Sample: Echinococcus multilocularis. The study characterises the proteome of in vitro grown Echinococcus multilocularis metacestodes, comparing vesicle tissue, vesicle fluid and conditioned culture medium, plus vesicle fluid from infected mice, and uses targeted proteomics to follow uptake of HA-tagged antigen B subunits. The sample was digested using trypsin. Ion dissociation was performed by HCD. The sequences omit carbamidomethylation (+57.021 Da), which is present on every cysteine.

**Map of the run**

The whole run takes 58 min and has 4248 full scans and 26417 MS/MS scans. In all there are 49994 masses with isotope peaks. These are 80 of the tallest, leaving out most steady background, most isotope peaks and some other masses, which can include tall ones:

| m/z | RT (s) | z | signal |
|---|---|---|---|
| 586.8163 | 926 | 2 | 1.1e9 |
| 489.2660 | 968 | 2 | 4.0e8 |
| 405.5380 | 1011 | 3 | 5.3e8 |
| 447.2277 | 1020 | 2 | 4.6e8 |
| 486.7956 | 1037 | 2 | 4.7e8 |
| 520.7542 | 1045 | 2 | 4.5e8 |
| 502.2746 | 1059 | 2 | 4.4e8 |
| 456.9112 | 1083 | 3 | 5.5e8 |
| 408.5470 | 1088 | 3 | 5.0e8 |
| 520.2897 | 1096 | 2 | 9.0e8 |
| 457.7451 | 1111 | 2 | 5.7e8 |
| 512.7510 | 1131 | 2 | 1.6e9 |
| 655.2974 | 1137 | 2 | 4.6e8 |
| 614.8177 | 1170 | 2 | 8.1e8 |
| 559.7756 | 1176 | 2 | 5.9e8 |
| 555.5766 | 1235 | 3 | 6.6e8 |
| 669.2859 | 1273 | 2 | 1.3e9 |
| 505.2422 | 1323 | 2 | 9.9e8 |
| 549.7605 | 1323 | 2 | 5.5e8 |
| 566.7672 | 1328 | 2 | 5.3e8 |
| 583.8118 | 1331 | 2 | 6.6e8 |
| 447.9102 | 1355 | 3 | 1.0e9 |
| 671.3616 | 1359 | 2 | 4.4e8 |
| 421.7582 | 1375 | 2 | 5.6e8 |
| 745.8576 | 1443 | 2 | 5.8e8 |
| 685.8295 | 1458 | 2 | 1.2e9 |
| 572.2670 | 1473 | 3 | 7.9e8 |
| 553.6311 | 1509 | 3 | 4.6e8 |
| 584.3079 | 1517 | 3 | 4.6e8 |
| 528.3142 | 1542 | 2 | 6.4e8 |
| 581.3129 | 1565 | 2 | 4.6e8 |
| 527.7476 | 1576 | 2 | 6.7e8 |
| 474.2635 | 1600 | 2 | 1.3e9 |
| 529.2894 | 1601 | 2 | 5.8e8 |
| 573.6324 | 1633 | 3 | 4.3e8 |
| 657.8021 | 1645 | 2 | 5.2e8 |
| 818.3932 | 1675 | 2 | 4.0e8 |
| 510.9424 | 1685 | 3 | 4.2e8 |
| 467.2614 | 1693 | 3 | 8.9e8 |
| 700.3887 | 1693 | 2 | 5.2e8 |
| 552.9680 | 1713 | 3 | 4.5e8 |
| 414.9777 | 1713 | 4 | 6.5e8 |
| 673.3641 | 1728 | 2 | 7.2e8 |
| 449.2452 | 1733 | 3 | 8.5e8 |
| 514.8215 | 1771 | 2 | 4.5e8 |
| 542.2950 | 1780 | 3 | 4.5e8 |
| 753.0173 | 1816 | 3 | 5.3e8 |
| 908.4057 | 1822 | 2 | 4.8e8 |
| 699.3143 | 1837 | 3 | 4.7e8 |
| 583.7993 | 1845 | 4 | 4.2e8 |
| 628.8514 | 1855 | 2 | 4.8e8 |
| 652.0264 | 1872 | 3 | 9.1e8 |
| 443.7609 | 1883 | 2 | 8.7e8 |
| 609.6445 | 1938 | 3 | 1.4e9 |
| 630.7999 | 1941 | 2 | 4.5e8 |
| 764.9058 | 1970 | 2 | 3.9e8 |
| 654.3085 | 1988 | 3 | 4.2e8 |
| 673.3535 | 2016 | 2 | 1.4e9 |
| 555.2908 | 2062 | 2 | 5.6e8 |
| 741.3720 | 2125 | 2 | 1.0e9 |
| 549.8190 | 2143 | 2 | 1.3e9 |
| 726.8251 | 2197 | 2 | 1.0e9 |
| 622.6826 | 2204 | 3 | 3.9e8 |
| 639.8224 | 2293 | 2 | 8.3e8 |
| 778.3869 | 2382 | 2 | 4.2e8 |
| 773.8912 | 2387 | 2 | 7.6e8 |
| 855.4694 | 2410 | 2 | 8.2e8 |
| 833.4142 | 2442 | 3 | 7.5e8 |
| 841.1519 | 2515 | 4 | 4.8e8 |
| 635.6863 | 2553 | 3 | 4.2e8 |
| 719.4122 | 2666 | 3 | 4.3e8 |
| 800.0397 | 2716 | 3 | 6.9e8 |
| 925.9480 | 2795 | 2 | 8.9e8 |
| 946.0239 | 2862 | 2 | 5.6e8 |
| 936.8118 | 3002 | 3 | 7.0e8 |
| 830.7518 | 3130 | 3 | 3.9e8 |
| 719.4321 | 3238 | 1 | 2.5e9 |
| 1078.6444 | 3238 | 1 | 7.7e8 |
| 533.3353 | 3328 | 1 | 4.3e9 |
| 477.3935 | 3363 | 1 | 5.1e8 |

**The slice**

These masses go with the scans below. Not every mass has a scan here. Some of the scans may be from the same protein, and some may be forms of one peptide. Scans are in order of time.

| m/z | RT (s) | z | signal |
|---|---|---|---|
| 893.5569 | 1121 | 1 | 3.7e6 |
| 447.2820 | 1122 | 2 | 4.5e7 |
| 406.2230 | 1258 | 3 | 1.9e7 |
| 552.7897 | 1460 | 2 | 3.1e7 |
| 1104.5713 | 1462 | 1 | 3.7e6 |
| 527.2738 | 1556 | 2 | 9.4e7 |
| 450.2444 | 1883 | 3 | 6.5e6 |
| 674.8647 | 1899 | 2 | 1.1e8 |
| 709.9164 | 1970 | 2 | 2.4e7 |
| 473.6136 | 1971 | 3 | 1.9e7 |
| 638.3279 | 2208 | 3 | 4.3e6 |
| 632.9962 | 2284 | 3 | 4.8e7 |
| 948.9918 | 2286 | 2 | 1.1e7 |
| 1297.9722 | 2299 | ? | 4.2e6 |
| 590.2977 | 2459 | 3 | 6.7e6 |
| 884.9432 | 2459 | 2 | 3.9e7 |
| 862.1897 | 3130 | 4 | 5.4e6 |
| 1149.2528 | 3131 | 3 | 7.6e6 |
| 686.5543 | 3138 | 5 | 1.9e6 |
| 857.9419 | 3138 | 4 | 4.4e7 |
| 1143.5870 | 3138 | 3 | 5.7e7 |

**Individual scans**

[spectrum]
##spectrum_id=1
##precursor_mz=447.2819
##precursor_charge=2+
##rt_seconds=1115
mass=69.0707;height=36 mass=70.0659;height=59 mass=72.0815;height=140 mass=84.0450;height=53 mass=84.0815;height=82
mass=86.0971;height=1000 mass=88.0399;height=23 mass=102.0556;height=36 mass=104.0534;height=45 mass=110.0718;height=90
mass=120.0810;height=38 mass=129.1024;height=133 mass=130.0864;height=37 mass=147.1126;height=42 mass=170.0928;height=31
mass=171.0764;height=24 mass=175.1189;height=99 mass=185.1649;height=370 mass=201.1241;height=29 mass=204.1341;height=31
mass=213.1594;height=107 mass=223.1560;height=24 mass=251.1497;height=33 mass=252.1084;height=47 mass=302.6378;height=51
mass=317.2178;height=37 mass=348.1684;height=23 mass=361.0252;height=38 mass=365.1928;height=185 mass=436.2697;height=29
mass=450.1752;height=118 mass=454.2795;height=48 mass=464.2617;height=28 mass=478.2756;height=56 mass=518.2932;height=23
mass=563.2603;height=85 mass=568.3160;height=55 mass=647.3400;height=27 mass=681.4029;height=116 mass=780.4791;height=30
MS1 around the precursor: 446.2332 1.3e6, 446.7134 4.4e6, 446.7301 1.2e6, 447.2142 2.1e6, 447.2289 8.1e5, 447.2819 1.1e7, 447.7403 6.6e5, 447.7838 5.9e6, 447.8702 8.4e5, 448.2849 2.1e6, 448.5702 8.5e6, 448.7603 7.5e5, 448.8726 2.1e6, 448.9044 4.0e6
Peptide candidates:
- IVINHIGK - 99%
Source protein: T-complex protein 1 subunit theta (EmuJ_000683800, A0A068YAT9)
Assignments: {"y1": 147.11, "y2": 204.13, "y3": 317.22, "y4": 454.28, "y5": 568.32, "y6": 681.40, "y7": 780.48, "b2": 213.16, "y1-H2O": 129.10, "y1-NH3": 130.09, "a2": 185.16, "int HI-CO": 223.16, "int HI": 251.15, "int NH": 252.11, "int INH": 365.19, "int VINH": 464.26, "int INHI": 478.28, "imm V": 72.08, "imm K-NH3": 84.08, "imm L/I": 86.10, "imm H": 110.07}

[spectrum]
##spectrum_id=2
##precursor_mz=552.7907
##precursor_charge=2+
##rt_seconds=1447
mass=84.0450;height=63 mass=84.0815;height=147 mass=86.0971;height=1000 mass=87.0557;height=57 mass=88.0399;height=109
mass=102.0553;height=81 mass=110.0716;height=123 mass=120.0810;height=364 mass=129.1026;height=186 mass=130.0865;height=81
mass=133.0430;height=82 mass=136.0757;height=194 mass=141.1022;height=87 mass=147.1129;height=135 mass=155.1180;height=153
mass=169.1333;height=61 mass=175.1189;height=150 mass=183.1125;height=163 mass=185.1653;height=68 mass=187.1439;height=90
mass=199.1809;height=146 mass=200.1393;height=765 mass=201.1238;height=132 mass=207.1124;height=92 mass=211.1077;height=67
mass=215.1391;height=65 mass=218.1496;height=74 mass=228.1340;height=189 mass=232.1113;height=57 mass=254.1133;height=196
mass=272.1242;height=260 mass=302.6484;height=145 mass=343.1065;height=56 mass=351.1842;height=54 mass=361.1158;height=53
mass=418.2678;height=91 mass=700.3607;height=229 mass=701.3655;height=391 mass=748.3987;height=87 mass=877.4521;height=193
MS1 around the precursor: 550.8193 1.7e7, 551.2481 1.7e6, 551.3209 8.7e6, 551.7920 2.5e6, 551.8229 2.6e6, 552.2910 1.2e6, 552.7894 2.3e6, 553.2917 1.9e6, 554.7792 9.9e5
Peptide candidates:
- NIEACVSIAK - 99%
Source protein: T-complex protein 1 subunit theta (EmuJ_000683800, A0A068YAT9)
Assignments: {"y1": 147.11, "y2": 218.15, "y4": 418.27, "y7": 748.40, "y8": 877.45, "b2": 228.13, "y1-H2O": 129.10, "y1-NH3": 130.09, "y2-NH3": 201.12, "b2-NH3": 211.11, "a1": 87.06, "a2": 200.14, "int EAC-H2O": 343.11, "int EAC": 361.12, "imm E-H2O": 84.05, "imm K-NH3": 84.08, "imm L/I": 86.10, "imm E": 102.06, "imm C(cam)": 133.04}

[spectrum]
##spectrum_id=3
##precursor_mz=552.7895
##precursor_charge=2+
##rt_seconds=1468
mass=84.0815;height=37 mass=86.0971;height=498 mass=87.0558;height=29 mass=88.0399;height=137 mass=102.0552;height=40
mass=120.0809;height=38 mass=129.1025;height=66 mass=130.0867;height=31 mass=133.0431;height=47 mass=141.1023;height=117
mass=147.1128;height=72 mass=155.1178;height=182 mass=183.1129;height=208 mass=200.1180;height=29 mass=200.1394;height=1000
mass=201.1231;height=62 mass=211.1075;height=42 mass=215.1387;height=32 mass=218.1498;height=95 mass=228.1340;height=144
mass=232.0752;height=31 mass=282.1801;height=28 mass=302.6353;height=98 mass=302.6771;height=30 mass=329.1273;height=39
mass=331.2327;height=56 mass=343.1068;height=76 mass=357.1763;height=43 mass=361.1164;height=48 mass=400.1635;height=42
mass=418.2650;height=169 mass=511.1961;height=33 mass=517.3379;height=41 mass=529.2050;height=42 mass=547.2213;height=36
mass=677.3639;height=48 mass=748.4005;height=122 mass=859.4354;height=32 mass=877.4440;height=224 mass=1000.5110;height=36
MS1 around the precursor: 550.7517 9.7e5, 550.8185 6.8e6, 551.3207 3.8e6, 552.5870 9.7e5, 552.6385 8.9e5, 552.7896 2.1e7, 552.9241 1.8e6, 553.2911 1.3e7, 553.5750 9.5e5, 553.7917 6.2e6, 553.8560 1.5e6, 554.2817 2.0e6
The same precursor as scan 2 and at about the same time. The peaks in common include that scan's b2, y1, y2, y4, y7 and y8.
Peptide candidates:
- NIEACVSIAK - 99%
Source protein: T-complex protein 1 subunit theta (EmuJ_000683800, A0A068YAT9)
Assignments: {"y1": 147.11, "y2": 218.15, "y3": 331.23, "y4": 418.27, "y5": 517.34, "y6": 677.36, "y7": 748.40, "y8": 877.44, "b2": 228.13, "b3": 357.18, "y1-H2O": 129.10, "y1-NH3": 130.09, "y2-NH3": 201.12, "y8-H2O": 859.44, "b2-NH3": 211.11, "a1": 87.06, "a2": 200.14, "int AC": 232.08, "int EAC-H2O": 343.11, "int EAC": 361.12, "imm K-NH3": 84.08, "imm L/I": 86.10, "imm E": 102.06, "imm C(cam)": 133.04}

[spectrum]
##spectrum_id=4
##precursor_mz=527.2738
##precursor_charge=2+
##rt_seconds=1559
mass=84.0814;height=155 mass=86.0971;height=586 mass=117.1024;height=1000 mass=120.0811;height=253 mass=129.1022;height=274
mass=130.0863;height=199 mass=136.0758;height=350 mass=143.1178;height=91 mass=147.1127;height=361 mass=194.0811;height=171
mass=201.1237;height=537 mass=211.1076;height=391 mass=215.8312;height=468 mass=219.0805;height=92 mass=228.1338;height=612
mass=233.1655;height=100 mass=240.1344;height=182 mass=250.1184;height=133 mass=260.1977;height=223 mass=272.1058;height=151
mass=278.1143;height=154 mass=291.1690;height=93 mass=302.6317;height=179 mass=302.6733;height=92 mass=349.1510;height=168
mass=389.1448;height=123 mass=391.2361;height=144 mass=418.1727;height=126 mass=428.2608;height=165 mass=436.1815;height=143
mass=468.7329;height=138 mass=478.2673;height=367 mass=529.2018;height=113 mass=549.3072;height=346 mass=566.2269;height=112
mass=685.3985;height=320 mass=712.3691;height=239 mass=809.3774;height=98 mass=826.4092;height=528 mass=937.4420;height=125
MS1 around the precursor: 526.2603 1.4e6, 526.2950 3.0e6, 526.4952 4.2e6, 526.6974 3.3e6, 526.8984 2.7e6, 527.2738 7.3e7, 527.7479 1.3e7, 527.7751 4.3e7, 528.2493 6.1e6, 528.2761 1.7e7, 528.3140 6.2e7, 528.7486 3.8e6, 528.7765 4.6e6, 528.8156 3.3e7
Peptide candidates:
- VQNYASMLK - 99%
Source protein: T-complex protein 1 subunit theta (EmuJ_000683800, A0A068YAT9)
Assignments: {"y1": 147.11, "y2": 260.20, "y3": 391.24, "y4": 478.27, "y5": 549.31, "y6": 712.37, "y7": 826.41, "b2": 228.13, "y1-H2O": 129.10, "y1-NH3": 130.09, "y7-NH3": 809.38, "y8-NH3": 937.44, "y8-H2O(2+)": 468.73, "b2-NH3": 211.11, "int SM": 219.08, "int NY-CO": 250.12, "int NY": 278.11, "int NYA": 349.15, "int NYAS": 436.18, "imm K-NH3": 84.08, "imm L/I": 86.10, "imm Y": 136.08}

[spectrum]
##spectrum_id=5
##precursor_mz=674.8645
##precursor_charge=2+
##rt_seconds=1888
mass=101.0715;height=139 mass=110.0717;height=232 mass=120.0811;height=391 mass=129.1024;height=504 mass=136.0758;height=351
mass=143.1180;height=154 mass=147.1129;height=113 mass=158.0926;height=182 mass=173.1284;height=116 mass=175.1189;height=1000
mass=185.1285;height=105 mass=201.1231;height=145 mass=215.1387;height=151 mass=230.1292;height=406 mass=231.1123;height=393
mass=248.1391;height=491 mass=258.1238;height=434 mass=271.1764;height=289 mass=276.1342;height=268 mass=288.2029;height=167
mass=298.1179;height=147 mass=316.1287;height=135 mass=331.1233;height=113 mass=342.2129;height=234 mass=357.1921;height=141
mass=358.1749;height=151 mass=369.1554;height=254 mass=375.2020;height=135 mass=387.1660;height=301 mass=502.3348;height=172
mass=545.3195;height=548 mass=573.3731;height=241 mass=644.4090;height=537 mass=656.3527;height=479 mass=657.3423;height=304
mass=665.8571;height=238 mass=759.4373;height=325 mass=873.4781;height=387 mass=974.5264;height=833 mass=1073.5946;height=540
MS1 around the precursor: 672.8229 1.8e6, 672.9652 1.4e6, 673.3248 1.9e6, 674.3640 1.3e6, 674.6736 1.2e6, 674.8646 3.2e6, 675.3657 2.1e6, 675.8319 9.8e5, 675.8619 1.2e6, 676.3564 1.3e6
Peptide candidates:
- QFVTNDAATILR - 99%
Source protein: T-complex protein 1 subunit theta (EmuJ_000683800, A0A068YAT9)
Assignments: {"y1": 175.12, "y2": 288.20, "y4": 502.33, "y5": 573.37, "y6": 644.41, "y7": 759.44, "y8": 873.48, "y9": 974.53, "y10": 1073.59, "b2": 276.13, "b3": 375.20, "y1-NH3": 158.09, "y2-NH3": 271.18, "b2-H2O": 258.12, "b3-H2O": 357.19, "b3-NH3": 358.17, "a1": 101.07, "a2": 248.14, "parent-H2O(2+)": 665.86, "int VT-CO": 173.13, "int VT": 201.12, "int TI": 215.14, "int TND": 331.12, "imm F": 120.08}

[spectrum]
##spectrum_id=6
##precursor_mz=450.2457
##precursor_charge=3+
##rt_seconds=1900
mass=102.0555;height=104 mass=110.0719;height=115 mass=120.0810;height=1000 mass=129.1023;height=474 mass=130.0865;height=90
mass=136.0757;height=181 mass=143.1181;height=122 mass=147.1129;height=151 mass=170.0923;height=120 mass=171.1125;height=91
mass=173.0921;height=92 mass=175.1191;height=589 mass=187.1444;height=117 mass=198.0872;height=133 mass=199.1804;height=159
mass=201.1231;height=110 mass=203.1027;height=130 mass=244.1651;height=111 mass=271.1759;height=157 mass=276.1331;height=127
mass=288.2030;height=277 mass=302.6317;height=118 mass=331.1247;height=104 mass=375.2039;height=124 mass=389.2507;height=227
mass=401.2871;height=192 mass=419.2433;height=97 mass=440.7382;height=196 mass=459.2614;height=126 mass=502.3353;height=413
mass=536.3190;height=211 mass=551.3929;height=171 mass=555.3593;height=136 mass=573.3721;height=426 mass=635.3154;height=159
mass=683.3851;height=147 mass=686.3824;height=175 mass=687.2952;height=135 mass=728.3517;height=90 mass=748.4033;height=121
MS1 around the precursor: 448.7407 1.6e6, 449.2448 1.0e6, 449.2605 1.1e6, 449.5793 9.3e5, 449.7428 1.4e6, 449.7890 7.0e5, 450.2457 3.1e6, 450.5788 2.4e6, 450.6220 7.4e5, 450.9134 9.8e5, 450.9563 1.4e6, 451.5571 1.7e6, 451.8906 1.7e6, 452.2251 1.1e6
The same neutral mass as scan 5, at another charge and at about the same time. The peaks in common include scan 5's b2, b3, y1, y2, y4 and y5.
Peptide candidates:
- QFVTNDAATILR - 99%
Source protein: T-complex protein 1 subunit theta (EmuJ_000683800, A0A068YAT9)
Assignments: {"y1": 175.12, "y2": 288.20, "y3": 401.29, "y4": 502.34, "y5": 573.37, "b2": 276.13, "b3": 375.20, "y2-NH3": 271.18, "y5-H2O": 555.36, "int AT": 173.09, "int VT": 201.12, "int TND": 331.12, "imm F": 120.08}

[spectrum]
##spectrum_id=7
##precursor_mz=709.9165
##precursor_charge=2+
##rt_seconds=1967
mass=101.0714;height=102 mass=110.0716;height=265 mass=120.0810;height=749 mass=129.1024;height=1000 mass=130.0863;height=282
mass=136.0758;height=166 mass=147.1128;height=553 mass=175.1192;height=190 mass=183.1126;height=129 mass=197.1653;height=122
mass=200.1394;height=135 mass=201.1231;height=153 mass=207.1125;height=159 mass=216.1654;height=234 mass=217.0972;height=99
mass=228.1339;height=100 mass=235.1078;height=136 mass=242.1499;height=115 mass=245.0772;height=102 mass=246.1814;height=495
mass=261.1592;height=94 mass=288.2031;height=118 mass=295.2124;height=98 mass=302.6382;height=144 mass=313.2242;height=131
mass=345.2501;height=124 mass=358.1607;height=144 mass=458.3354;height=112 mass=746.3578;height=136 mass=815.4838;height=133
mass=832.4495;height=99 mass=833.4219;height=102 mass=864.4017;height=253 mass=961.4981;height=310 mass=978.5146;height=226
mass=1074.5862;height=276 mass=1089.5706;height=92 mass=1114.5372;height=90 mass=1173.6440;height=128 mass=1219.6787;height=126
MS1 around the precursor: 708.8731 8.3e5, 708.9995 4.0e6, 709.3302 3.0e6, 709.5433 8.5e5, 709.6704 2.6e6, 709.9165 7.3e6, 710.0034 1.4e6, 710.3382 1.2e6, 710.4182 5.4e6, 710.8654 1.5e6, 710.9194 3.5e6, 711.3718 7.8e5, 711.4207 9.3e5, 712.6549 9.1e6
Peptide candidates:
- KALQYLDEIVVK - 99%
Source protein: T-complex protein 1 subunit theta (EmuJ_000683800, A0A068YAT9)
Assignments: {"y1": 147.11, "y2": 246.18, "y3": 345.25, "y4": 458.34, "y7": 815.48, "y10": 1219.68, "b2": 200.14, "b3": 313.22, "b7": 832.45, "b8": 961.50, "b9": 1074.59, "b10": 1173.64, "y1-H2O": 129.10, "y1-NH3": 130.09, "y9-NH3": 1089.57, "b2-NH3": 183.11, "b3-H2O": 295.21, "int LQ": 242.15, "int DE": 245.08, "int LDE": 358.16, "imm Q": 101.07, "imm Y": 136.08}

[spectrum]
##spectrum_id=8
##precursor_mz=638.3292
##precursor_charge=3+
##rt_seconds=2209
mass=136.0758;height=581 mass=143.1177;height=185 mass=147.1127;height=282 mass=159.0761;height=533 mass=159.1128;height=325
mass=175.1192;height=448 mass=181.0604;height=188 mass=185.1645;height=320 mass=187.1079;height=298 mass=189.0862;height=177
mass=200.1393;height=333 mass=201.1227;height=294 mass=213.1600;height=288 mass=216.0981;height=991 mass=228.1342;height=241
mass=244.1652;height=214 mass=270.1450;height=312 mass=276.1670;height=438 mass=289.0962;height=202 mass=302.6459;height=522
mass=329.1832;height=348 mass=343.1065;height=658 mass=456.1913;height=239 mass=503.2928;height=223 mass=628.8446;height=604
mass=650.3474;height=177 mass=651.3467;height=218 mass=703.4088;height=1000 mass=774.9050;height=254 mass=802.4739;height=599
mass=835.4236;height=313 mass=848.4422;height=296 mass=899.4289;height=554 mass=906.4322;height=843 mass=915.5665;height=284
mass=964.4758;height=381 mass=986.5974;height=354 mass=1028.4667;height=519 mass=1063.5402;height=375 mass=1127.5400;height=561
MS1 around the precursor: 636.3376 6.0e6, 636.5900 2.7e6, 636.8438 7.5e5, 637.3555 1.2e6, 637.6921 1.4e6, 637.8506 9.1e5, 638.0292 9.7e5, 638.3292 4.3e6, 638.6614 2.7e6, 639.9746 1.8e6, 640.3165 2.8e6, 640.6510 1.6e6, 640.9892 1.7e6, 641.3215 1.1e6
Peptide candidates:
- TGLSVSQIVEGYEM(+15.99)AGKK - 90%
Source protein: T-complex protein 1 subunit theta (EmuJ_000683800, A0A068YAT9)
Assignments: {"y1": 147.11, "y8": 899.43, "y9": 1028.47, "y10": 1127.54, "b2": 159.08, "y9-CH4SO": 964.48, "y10-CH4SO": 1063.54, "a3": 244.17, "int SQI": 329.18, "imm Y": 136.08}

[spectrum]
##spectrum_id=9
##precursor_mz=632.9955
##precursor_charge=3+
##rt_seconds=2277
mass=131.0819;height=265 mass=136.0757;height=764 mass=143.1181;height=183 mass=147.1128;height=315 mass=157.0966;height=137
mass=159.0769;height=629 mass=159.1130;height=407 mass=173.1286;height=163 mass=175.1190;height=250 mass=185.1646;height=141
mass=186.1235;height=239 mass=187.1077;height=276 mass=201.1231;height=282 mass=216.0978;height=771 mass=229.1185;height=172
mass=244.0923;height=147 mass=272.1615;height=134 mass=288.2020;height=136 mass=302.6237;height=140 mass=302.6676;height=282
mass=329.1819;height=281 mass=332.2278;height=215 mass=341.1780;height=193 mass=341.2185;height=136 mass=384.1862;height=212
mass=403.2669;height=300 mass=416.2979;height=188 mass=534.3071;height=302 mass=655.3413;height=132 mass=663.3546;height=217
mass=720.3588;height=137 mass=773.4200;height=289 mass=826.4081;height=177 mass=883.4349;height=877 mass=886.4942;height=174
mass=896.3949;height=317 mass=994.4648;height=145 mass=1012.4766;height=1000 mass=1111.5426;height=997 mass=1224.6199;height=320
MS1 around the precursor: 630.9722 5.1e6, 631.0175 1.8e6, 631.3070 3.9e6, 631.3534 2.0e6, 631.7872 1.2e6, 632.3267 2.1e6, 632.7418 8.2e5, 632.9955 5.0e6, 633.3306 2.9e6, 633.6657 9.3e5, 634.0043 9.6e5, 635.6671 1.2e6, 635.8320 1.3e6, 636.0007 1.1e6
Against scan 8, this peptide measures about 16.00 Da lighter. Recurring here: that scan's b2 and y1. Moved by the same mass: that scan's y8 to 883.43, y9 to 1012.48, y10 to 1111.54.
Peptide candidates:
- TGLSVSQIVEGYEMAGKK - 99%
Source protein: T-complex protein 1 subunit theta (EmuJ_000683800, A0A068YAT9)
Assignments: {"y1": 147.11, "y3": 332.23, "y4": 403.27, "y5": 534.31, "y6": 663.35, "y7": 826.41, "y8": 883.43, "y9": 1012.48, "y10": 1111.54, "y11": 1224.62, "y13(2+)": 720.36, "b2": 159.08, "b3": 272.16, "y9-H2O": 994.46, "b4-H2O": 341.18, "b7-H2O": 655.34, "a2": 131.08, "int SV-CO": 159.11, "int LS-CO": 173.13, "int GK": 186.12, "int SV": 187.11, "int LS": 201.12, "int SQ": 216.10, "int VE": 229.12, "int SQI": 329.18, "int QIV": 341.22, "imm Y": 136.08}

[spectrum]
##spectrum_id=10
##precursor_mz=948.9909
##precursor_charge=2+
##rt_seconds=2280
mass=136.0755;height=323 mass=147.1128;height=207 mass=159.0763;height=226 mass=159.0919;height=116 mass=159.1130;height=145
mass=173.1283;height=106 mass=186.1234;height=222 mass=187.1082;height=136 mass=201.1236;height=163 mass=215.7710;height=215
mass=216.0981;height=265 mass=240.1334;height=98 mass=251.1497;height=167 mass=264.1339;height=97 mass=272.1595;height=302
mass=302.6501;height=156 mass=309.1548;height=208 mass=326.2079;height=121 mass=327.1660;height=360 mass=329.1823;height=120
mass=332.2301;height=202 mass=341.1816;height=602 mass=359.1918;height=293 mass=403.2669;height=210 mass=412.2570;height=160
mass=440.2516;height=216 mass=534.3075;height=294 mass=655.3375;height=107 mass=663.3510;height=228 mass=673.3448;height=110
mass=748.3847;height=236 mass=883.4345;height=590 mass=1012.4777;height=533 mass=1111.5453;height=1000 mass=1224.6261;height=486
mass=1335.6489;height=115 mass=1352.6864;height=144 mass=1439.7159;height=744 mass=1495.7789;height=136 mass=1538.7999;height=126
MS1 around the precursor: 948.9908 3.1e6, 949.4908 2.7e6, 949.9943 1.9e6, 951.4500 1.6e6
Same neutral mass as scan 9, in a different charge state and at about the same time. Shared peaks include scan 9's y3, y4, y5, y6, y8, y9, y10 and y11.
Peptide candidates:
- TGLSVSQIVEGYEMAGKK - 99%
Source protein: T-complex protein 1 subunit theta (EmuJ_000683800, A0A068YAT9)
Assignments: {"y1": 147.11, "y3": 332.23, "y4": 403.27, "y5": 534.31, "y6": 663.35, "y8": 883.43, "y9": 1012.48, "y10": 1111.55, "y11": 1224.63, "y12": 1352.69, "y13": 1439.72, "y14": 1538.80, "b2": 159.08, "b3": 272.16, "b4": 359.19, "b7": 673.34, "y12-NH3": 1335.65, "b4-H2O": 341.18, "b5-H2O": 440.25, "b7-H2O": 655.34, "int SV-CO": 159.11, "int LS-CO": 173.13, "int GK": 186.12, "int SV": 187.11, "int LS": 201.12, "int SQ": 216.10, "int SQI": 329.18, "imm Y": 136.08}

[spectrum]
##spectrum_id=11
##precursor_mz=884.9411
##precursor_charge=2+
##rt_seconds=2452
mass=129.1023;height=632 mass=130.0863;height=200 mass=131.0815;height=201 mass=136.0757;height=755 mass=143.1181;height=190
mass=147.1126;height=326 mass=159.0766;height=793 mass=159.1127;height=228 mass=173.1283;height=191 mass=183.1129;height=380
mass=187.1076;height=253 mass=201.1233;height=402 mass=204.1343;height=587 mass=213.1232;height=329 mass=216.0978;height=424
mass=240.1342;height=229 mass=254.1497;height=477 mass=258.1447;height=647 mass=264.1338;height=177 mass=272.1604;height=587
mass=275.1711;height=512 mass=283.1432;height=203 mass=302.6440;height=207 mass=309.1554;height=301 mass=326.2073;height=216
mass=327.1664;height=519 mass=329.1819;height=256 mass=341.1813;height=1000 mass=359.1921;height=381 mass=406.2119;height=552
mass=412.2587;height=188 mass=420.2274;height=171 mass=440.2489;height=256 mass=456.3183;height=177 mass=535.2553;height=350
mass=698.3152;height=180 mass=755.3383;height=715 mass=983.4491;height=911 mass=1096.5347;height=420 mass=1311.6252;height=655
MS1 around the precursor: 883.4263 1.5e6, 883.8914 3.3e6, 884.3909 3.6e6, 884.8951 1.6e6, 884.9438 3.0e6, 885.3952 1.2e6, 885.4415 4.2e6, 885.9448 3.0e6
Against scan 9, the neutral mass is about 128.10 Da lighter. Recurring here: scan 9's b2, b3 and y1. Moved by the same mass: scan 9's y3 to 204.13 (y2 here), y4 to 275.17 (y3 here), y5 to 406.21 (y4 here), y6 to 535.26 (y5 here), y7 to 698.32 (y6 here).
Peptide candidates:
- TGLSVSQIVEGYEMAGK - 99%
Source protein: T-complex protein 1 subunit theta (EmuJ_000683800, A0A068YAT9)
Assignments: {"y1": 147.11, "y2": 204.13, "y3": 275.17, "y4": 406.21, "y5": 535.26, "y6": 698.32, "y7": 755.34, "y9": 983.45, "y10": 1096.53, "y12": 1311.63, "b2": 159.08, "b3": 272.16, "b4": 359.19, "y1-H2O": 129.10, "y1-NH3": 130.09, "y2-NH3": 187.11, "y3-NH3": 258.14, "b3-H2O": 254.15, "b4-H2O": 341.18, "b5-H2O": 440.25, "a2": 131.08, "int LS-CO": 173.13, "int LS-H2O": 183.11, "int LS": 201.12, "int SQ": 216.10, "int SQI": 329.18, "imm Y": 136.08}

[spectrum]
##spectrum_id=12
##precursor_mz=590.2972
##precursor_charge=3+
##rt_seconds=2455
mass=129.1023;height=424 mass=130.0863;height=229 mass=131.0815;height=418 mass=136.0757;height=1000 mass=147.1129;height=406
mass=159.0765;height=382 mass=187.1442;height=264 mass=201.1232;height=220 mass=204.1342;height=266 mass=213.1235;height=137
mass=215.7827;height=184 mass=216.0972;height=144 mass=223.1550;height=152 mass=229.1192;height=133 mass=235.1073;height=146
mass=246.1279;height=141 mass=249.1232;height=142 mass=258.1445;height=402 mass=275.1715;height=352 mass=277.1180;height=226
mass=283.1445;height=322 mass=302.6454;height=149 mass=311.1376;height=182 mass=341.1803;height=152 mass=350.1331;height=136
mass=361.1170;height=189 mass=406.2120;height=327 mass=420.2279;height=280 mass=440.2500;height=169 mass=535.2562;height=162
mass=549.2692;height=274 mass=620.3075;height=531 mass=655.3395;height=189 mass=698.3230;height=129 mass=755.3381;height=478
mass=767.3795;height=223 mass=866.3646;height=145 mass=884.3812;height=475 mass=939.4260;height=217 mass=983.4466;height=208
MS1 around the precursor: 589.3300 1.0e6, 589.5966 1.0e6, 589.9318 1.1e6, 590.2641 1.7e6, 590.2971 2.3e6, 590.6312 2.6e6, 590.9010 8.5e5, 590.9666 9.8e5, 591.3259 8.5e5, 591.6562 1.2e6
Same neutral mass as scan 11, at another charge and at about the same time. Shared peaks include that scan's y1, y2, y3, y4, y5, y6, y7 and y9.
Peptide candidates:
- TGLSVSQIVEGYEMAGK - 99%
Source protein: T-complex protein 1 subunit theta (EmuJ_000683800, A0A068YAT9)
Assignments: {"y1": 147.11, "y2": 204.13, "y3": 275.17, "y4": 406.21, "y5": 535.26, "y6": 698.32, "y7": 755.34, "y8": 884.38, "y9": 983.45, "b2": 159.08, "y1-H2O": 129.10, "y1-NH3": 130.09, "y3-NH3": 258.14, "y8-H2O": 866.36, "b4-H2O": 341.18, "b5-H2O": 440.25, "b7-H2O": 655.34, "a2": 131.08, "int LS": 201.12, "int SQ": 216.10, "int VE": 229.12, "int EGY": 350.13, "imm Y": 136.08}
Likely also present: SAVYFEMGDFAECIK [z=3] - y3 420.23, y4 549.27, y5 620.31, y6 767.38, y8 939.43

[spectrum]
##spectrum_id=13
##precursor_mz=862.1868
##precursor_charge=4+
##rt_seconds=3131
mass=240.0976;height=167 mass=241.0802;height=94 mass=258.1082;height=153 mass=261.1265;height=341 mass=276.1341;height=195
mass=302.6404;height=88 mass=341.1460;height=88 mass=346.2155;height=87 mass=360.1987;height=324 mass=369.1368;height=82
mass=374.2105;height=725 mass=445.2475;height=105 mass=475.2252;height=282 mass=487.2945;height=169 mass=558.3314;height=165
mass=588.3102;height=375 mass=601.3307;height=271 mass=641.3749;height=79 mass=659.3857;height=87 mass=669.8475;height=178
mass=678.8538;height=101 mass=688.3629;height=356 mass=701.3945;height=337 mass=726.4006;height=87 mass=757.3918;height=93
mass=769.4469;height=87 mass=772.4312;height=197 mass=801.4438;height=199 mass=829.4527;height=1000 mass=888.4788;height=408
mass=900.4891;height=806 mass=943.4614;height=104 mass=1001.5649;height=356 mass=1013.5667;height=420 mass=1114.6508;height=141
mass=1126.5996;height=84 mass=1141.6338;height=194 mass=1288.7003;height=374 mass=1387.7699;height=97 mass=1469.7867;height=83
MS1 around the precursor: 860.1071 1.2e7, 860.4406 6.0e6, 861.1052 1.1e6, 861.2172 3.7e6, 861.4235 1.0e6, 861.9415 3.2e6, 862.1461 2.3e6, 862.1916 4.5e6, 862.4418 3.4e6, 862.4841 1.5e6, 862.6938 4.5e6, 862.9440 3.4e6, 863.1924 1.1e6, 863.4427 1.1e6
Peptide candidates:
- M(+15.99)LILATQQQEQEAGDGTN(+0.98)LVFQLAGALLDNAR - 40%
- M(+15.99)LILATQQQ(+0.98)EQEAGDGTNLVFQLAGALLDNAR - 10%
- M(+15.99)LILATQQQEQ(+0.98)EAGDGTNLVFQLAGALLDNAR - 10%
- M(+15.99)LILATQQ(+0.98)QEQEAGDGTNLVFQLAGALLDNAR - 10%
Source protein: T-complex protein 1 subunit theta (EmuJ_000683800, A0A068YAT9), if the peptide is right
Assignments, assuming the first: {"y3": 360.20, "y4": 475.23, "y5": 588.31, "y6": 701.39, "y7": 772.43, "y8": 829.45, "y9": 900.49, "y10": 1013.57, "y11": 1141.63, "y12": 1288.70, "y13": 1387.77, "b2": 261.13, "b3": 374.21, "b4": 487.29, "b5": 558.33, "b6": 659.39, "b6-H2O": 641.37, "a3": 346.22, "int QE-H2O": 240.10, "int QE": 258.11, "int FQ": 276.13}

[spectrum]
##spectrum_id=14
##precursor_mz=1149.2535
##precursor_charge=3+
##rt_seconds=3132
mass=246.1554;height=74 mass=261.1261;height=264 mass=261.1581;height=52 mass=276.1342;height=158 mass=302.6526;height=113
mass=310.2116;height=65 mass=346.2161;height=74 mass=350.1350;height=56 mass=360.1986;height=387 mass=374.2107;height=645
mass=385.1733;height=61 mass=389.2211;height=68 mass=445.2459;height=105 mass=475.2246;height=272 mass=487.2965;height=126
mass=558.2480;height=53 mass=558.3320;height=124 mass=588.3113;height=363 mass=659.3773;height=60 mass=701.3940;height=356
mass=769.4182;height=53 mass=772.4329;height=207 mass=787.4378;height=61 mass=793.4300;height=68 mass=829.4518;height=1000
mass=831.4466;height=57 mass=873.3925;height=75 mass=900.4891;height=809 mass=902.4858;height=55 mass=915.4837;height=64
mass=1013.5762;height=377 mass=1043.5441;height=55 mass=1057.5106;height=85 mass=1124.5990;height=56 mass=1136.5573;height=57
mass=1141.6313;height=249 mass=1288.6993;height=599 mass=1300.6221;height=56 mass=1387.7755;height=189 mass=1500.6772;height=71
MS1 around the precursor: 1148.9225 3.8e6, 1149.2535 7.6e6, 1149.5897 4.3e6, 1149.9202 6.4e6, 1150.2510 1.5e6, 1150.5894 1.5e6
Peptide candidates:
- M(+15.99)LILATQQQEQEAGDGTNLVFQLAGALLDNAR picked at isotope +1 - 95%
Source protein: T-complex protein 1 subunit theta (EmuJ_000683800, A0A068YAT9)
Assignments: {"y2": 246.16, "y3": 360.20, "y4": 475.22, "y5": 588.31, "y6": 701.39, "y7": 772.43, "y8": 829.45, "y9": 900.49, "y10": 1013.58, "y11": 1141.63, "y12": 1288.70, "y13": 1387.78, "b2": 261.13, "b3": 374.21, "b4": 487.30, "b5": 558.33, "b6": 659.38, "b7": 787.44, "b9": 1043.54, "y11-NH3": 1124.60, "b3-CH4SO": 310.21, "b7-H2O": 769.42, "a3": 346.22, "int FQ": 276.13, "int FQL": 389.22}

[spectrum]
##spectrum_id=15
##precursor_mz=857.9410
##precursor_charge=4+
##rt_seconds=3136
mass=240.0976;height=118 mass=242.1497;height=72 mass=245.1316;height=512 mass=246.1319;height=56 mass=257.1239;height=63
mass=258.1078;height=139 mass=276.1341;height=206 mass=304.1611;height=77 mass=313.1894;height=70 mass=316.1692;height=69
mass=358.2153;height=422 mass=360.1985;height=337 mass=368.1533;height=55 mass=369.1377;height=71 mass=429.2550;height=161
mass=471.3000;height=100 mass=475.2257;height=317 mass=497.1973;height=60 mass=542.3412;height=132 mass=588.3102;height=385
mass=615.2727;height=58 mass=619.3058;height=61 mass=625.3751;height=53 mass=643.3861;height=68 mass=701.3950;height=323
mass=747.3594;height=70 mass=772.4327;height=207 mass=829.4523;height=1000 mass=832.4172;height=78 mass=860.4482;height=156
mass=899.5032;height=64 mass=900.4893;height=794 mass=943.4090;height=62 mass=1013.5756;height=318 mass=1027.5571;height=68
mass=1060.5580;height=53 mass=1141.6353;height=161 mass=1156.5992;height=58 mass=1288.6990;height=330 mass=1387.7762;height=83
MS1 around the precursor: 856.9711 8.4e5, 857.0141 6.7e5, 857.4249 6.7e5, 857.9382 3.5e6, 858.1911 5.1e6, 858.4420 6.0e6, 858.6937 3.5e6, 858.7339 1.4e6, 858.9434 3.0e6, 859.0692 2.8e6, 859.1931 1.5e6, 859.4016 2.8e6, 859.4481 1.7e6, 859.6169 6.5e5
Peptide candidates:
- MLILATQQQEQEAGDGTNLVFQLAGALLDNAR - 99%
Source protein: T-complex protein 1 subunit theta (EmuJ_000683800, A0A068YAT9)
Assignments: {"y3": 360.20, "y4": 475.23, "y5": 588.31, "y6": 701.40, "y7": 772.43, "y8": 829.45, "y9": 900.49, "y10": 1013.58, "y11": 1141.64, "y12": 1288.70, "y13": 1387.78, "b2": 245.13, "b3": 358.22, "b4": 471.30, "b5": 542.34, "b6": 643.39, "b8": 899.50, "b9": 1027.56, "b10": 1156.60, "b6-H2O": 625.38, "int QE-H2O": 240.10, "int QL": 242.15, "int QQ": 257.12, "int QE": 258.11, "int FQ": 276.13, "int QLA": 313.19}

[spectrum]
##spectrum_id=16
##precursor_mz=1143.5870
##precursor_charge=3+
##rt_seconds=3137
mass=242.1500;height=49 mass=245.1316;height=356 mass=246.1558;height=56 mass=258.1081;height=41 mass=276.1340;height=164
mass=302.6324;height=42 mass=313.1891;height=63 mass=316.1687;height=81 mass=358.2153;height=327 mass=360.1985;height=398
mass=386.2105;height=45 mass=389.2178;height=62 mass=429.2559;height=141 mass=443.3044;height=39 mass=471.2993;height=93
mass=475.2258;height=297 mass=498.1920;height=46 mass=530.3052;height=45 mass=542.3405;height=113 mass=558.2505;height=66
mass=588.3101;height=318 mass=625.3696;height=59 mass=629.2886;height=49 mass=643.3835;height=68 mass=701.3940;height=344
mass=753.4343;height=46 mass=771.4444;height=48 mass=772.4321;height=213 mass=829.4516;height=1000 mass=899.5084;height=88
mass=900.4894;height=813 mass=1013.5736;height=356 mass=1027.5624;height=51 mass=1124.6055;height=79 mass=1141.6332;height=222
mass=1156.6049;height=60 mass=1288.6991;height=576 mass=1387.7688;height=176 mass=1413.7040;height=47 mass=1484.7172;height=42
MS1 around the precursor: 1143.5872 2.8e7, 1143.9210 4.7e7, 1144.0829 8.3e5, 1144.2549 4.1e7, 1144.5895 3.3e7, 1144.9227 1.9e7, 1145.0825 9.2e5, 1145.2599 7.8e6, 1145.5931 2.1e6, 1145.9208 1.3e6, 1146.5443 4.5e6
Same neutral mass as scan 15, at another charge and at about the same time. Recurring here: that scan's y6, y7, y8, y9, y10, y11, y12 and y13.
Peptide candidates:
- MLILATQQQEQEAGDGTNLVFQLAGALLDNAR - 99%
Source protein: T-complex protein 1 subunit theta (EmuJ_000683800, A0A068YAT9)
Assignments: {"y2": 246.16, "y3": 360.20, "y4": 475.23, "y5": 588.31, "y6": 701.39, "y7": 772.43, "y8": 829.45, "y9": 900.49, "y10": 1013.57, "y11": 1141.63, "y12": 1288.70, "y13": 1387.77, "b2": 245.13, "b3": 358.22, "b4": 471.30, "b5": 542.34, "b6": 643.38, "b7": 771.44, "b8": 899.51, "b9": 1027.56, "b10": 1156.60, "b12": 1413.70, "y11-NH3": 1124.61, "b6-H2O": 625.37, "b7-H2O": 753.43, "a4": 443.30, "int QL": 242.15, "int QE": 258.11, "int FQ": 276.13, "int QLA": 313.19, "int FQL": 389.22}

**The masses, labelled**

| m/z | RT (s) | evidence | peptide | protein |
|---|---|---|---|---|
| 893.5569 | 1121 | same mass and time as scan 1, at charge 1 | IVINHIGK | T-complex protein 1 subunit theta (A0A068YAT9) |
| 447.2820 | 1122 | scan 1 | IVINHIGK | T-complex protein 1 subunit theta (A0A068YAT9) |
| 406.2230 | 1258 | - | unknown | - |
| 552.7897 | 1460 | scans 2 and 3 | NIEACVSIAK | T-complex protein 1 subunit theta (A0A068YAT9) |
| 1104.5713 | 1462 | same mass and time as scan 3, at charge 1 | NIEACVSIAK | T-complex protein 1 subunit theta (A0A068YAT9) |
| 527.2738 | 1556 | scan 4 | VQNYASMLK | T-complex protein 1 subunit theta (A0A068YAT9) |
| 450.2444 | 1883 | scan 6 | QFVTNDAATILR | T-complex protein 1 subunit theta (A0A068YAT9) |
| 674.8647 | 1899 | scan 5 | QFVTNDAATILR | T-complex protein 1 subunit theta (A0A068YAT9) |
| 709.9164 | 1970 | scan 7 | KALQYLDEIVVK | T-complex protein 1 subunit theta (A0A068YAT9) |
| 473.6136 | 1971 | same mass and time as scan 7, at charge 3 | KALQYLDEIVVK | T-complex protein 1 subunit theta (A0A068YAT9) |
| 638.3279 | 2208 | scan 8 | TGLSVSQIVEGYEM(+15.99)AGKK | T-complex protein 1 subunit theta (A0A068YAT9) |
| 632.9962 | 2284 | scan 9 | TGLSVSQIVEGYEMAGKK | T-complex protein 1 subunit theta (A0A068YAT9) |
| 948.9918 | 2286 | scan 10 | TGLSVSQIVEGYEMAGKK | T-complex protein 1 subunit theta (A0A068YAT9) |
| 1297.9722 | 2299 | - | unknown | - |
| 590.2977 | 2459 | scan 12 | TGLSVSQIVEGYEMAGK | T-complex protein 1 subunit theta (A0A068YAT9) |
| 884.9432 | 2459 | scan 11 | TGLSVSQIVEGYEMAGK | T-complex protein 1 subunit theta (A0A068YAT9) |
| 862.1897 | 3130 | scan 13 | M(+15.99)LILATQQQEQEAGDGTN(+0.98)LVFQLAGALLDNAR (only a guess) | T-complex protein 1 subunit theta (A0A068YAT9), if the peptide is right |
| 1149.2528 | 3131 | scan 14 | M(+15.99)LILATQQQEQEAGDGTNLVFQLAGALLDNAR picked at isotope +1 | T-complex protein 1 subunit theta (A0A068YAT9) |
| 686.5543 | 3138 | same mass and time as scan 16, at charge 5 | MLILATQQQEQEAGDGTNLVFQLAGALLDNAR | T-complex protein 1 subunit theta (A0A068YAT9) |
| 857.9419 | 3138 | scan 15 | MLILATQQQEQEAGDGTNLVFQLAGALLDNAR | T-complex protein 1 subunit theta (A0A068YAT9) |
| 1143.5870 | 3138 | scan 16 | MLILATQQQEQEAGDGTNLVFQLAGALLDNAR | T-complex protein 1 subunit theta (A0A068YAT9) |

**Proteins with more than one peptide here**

- Scans 1, 2, 3, 4, 5, 6, 7, 8, 9, 10, 11, 12, 14, 15 and 16: 8 peptides of T-complex protein 1 subunit theta (EmuJ_000683800, A0A068YAT9). These scans cover residues 8-16, 32-41, 55-74, 85-116 and 121-149 of its 545 residues. Scan 13 may belong here too.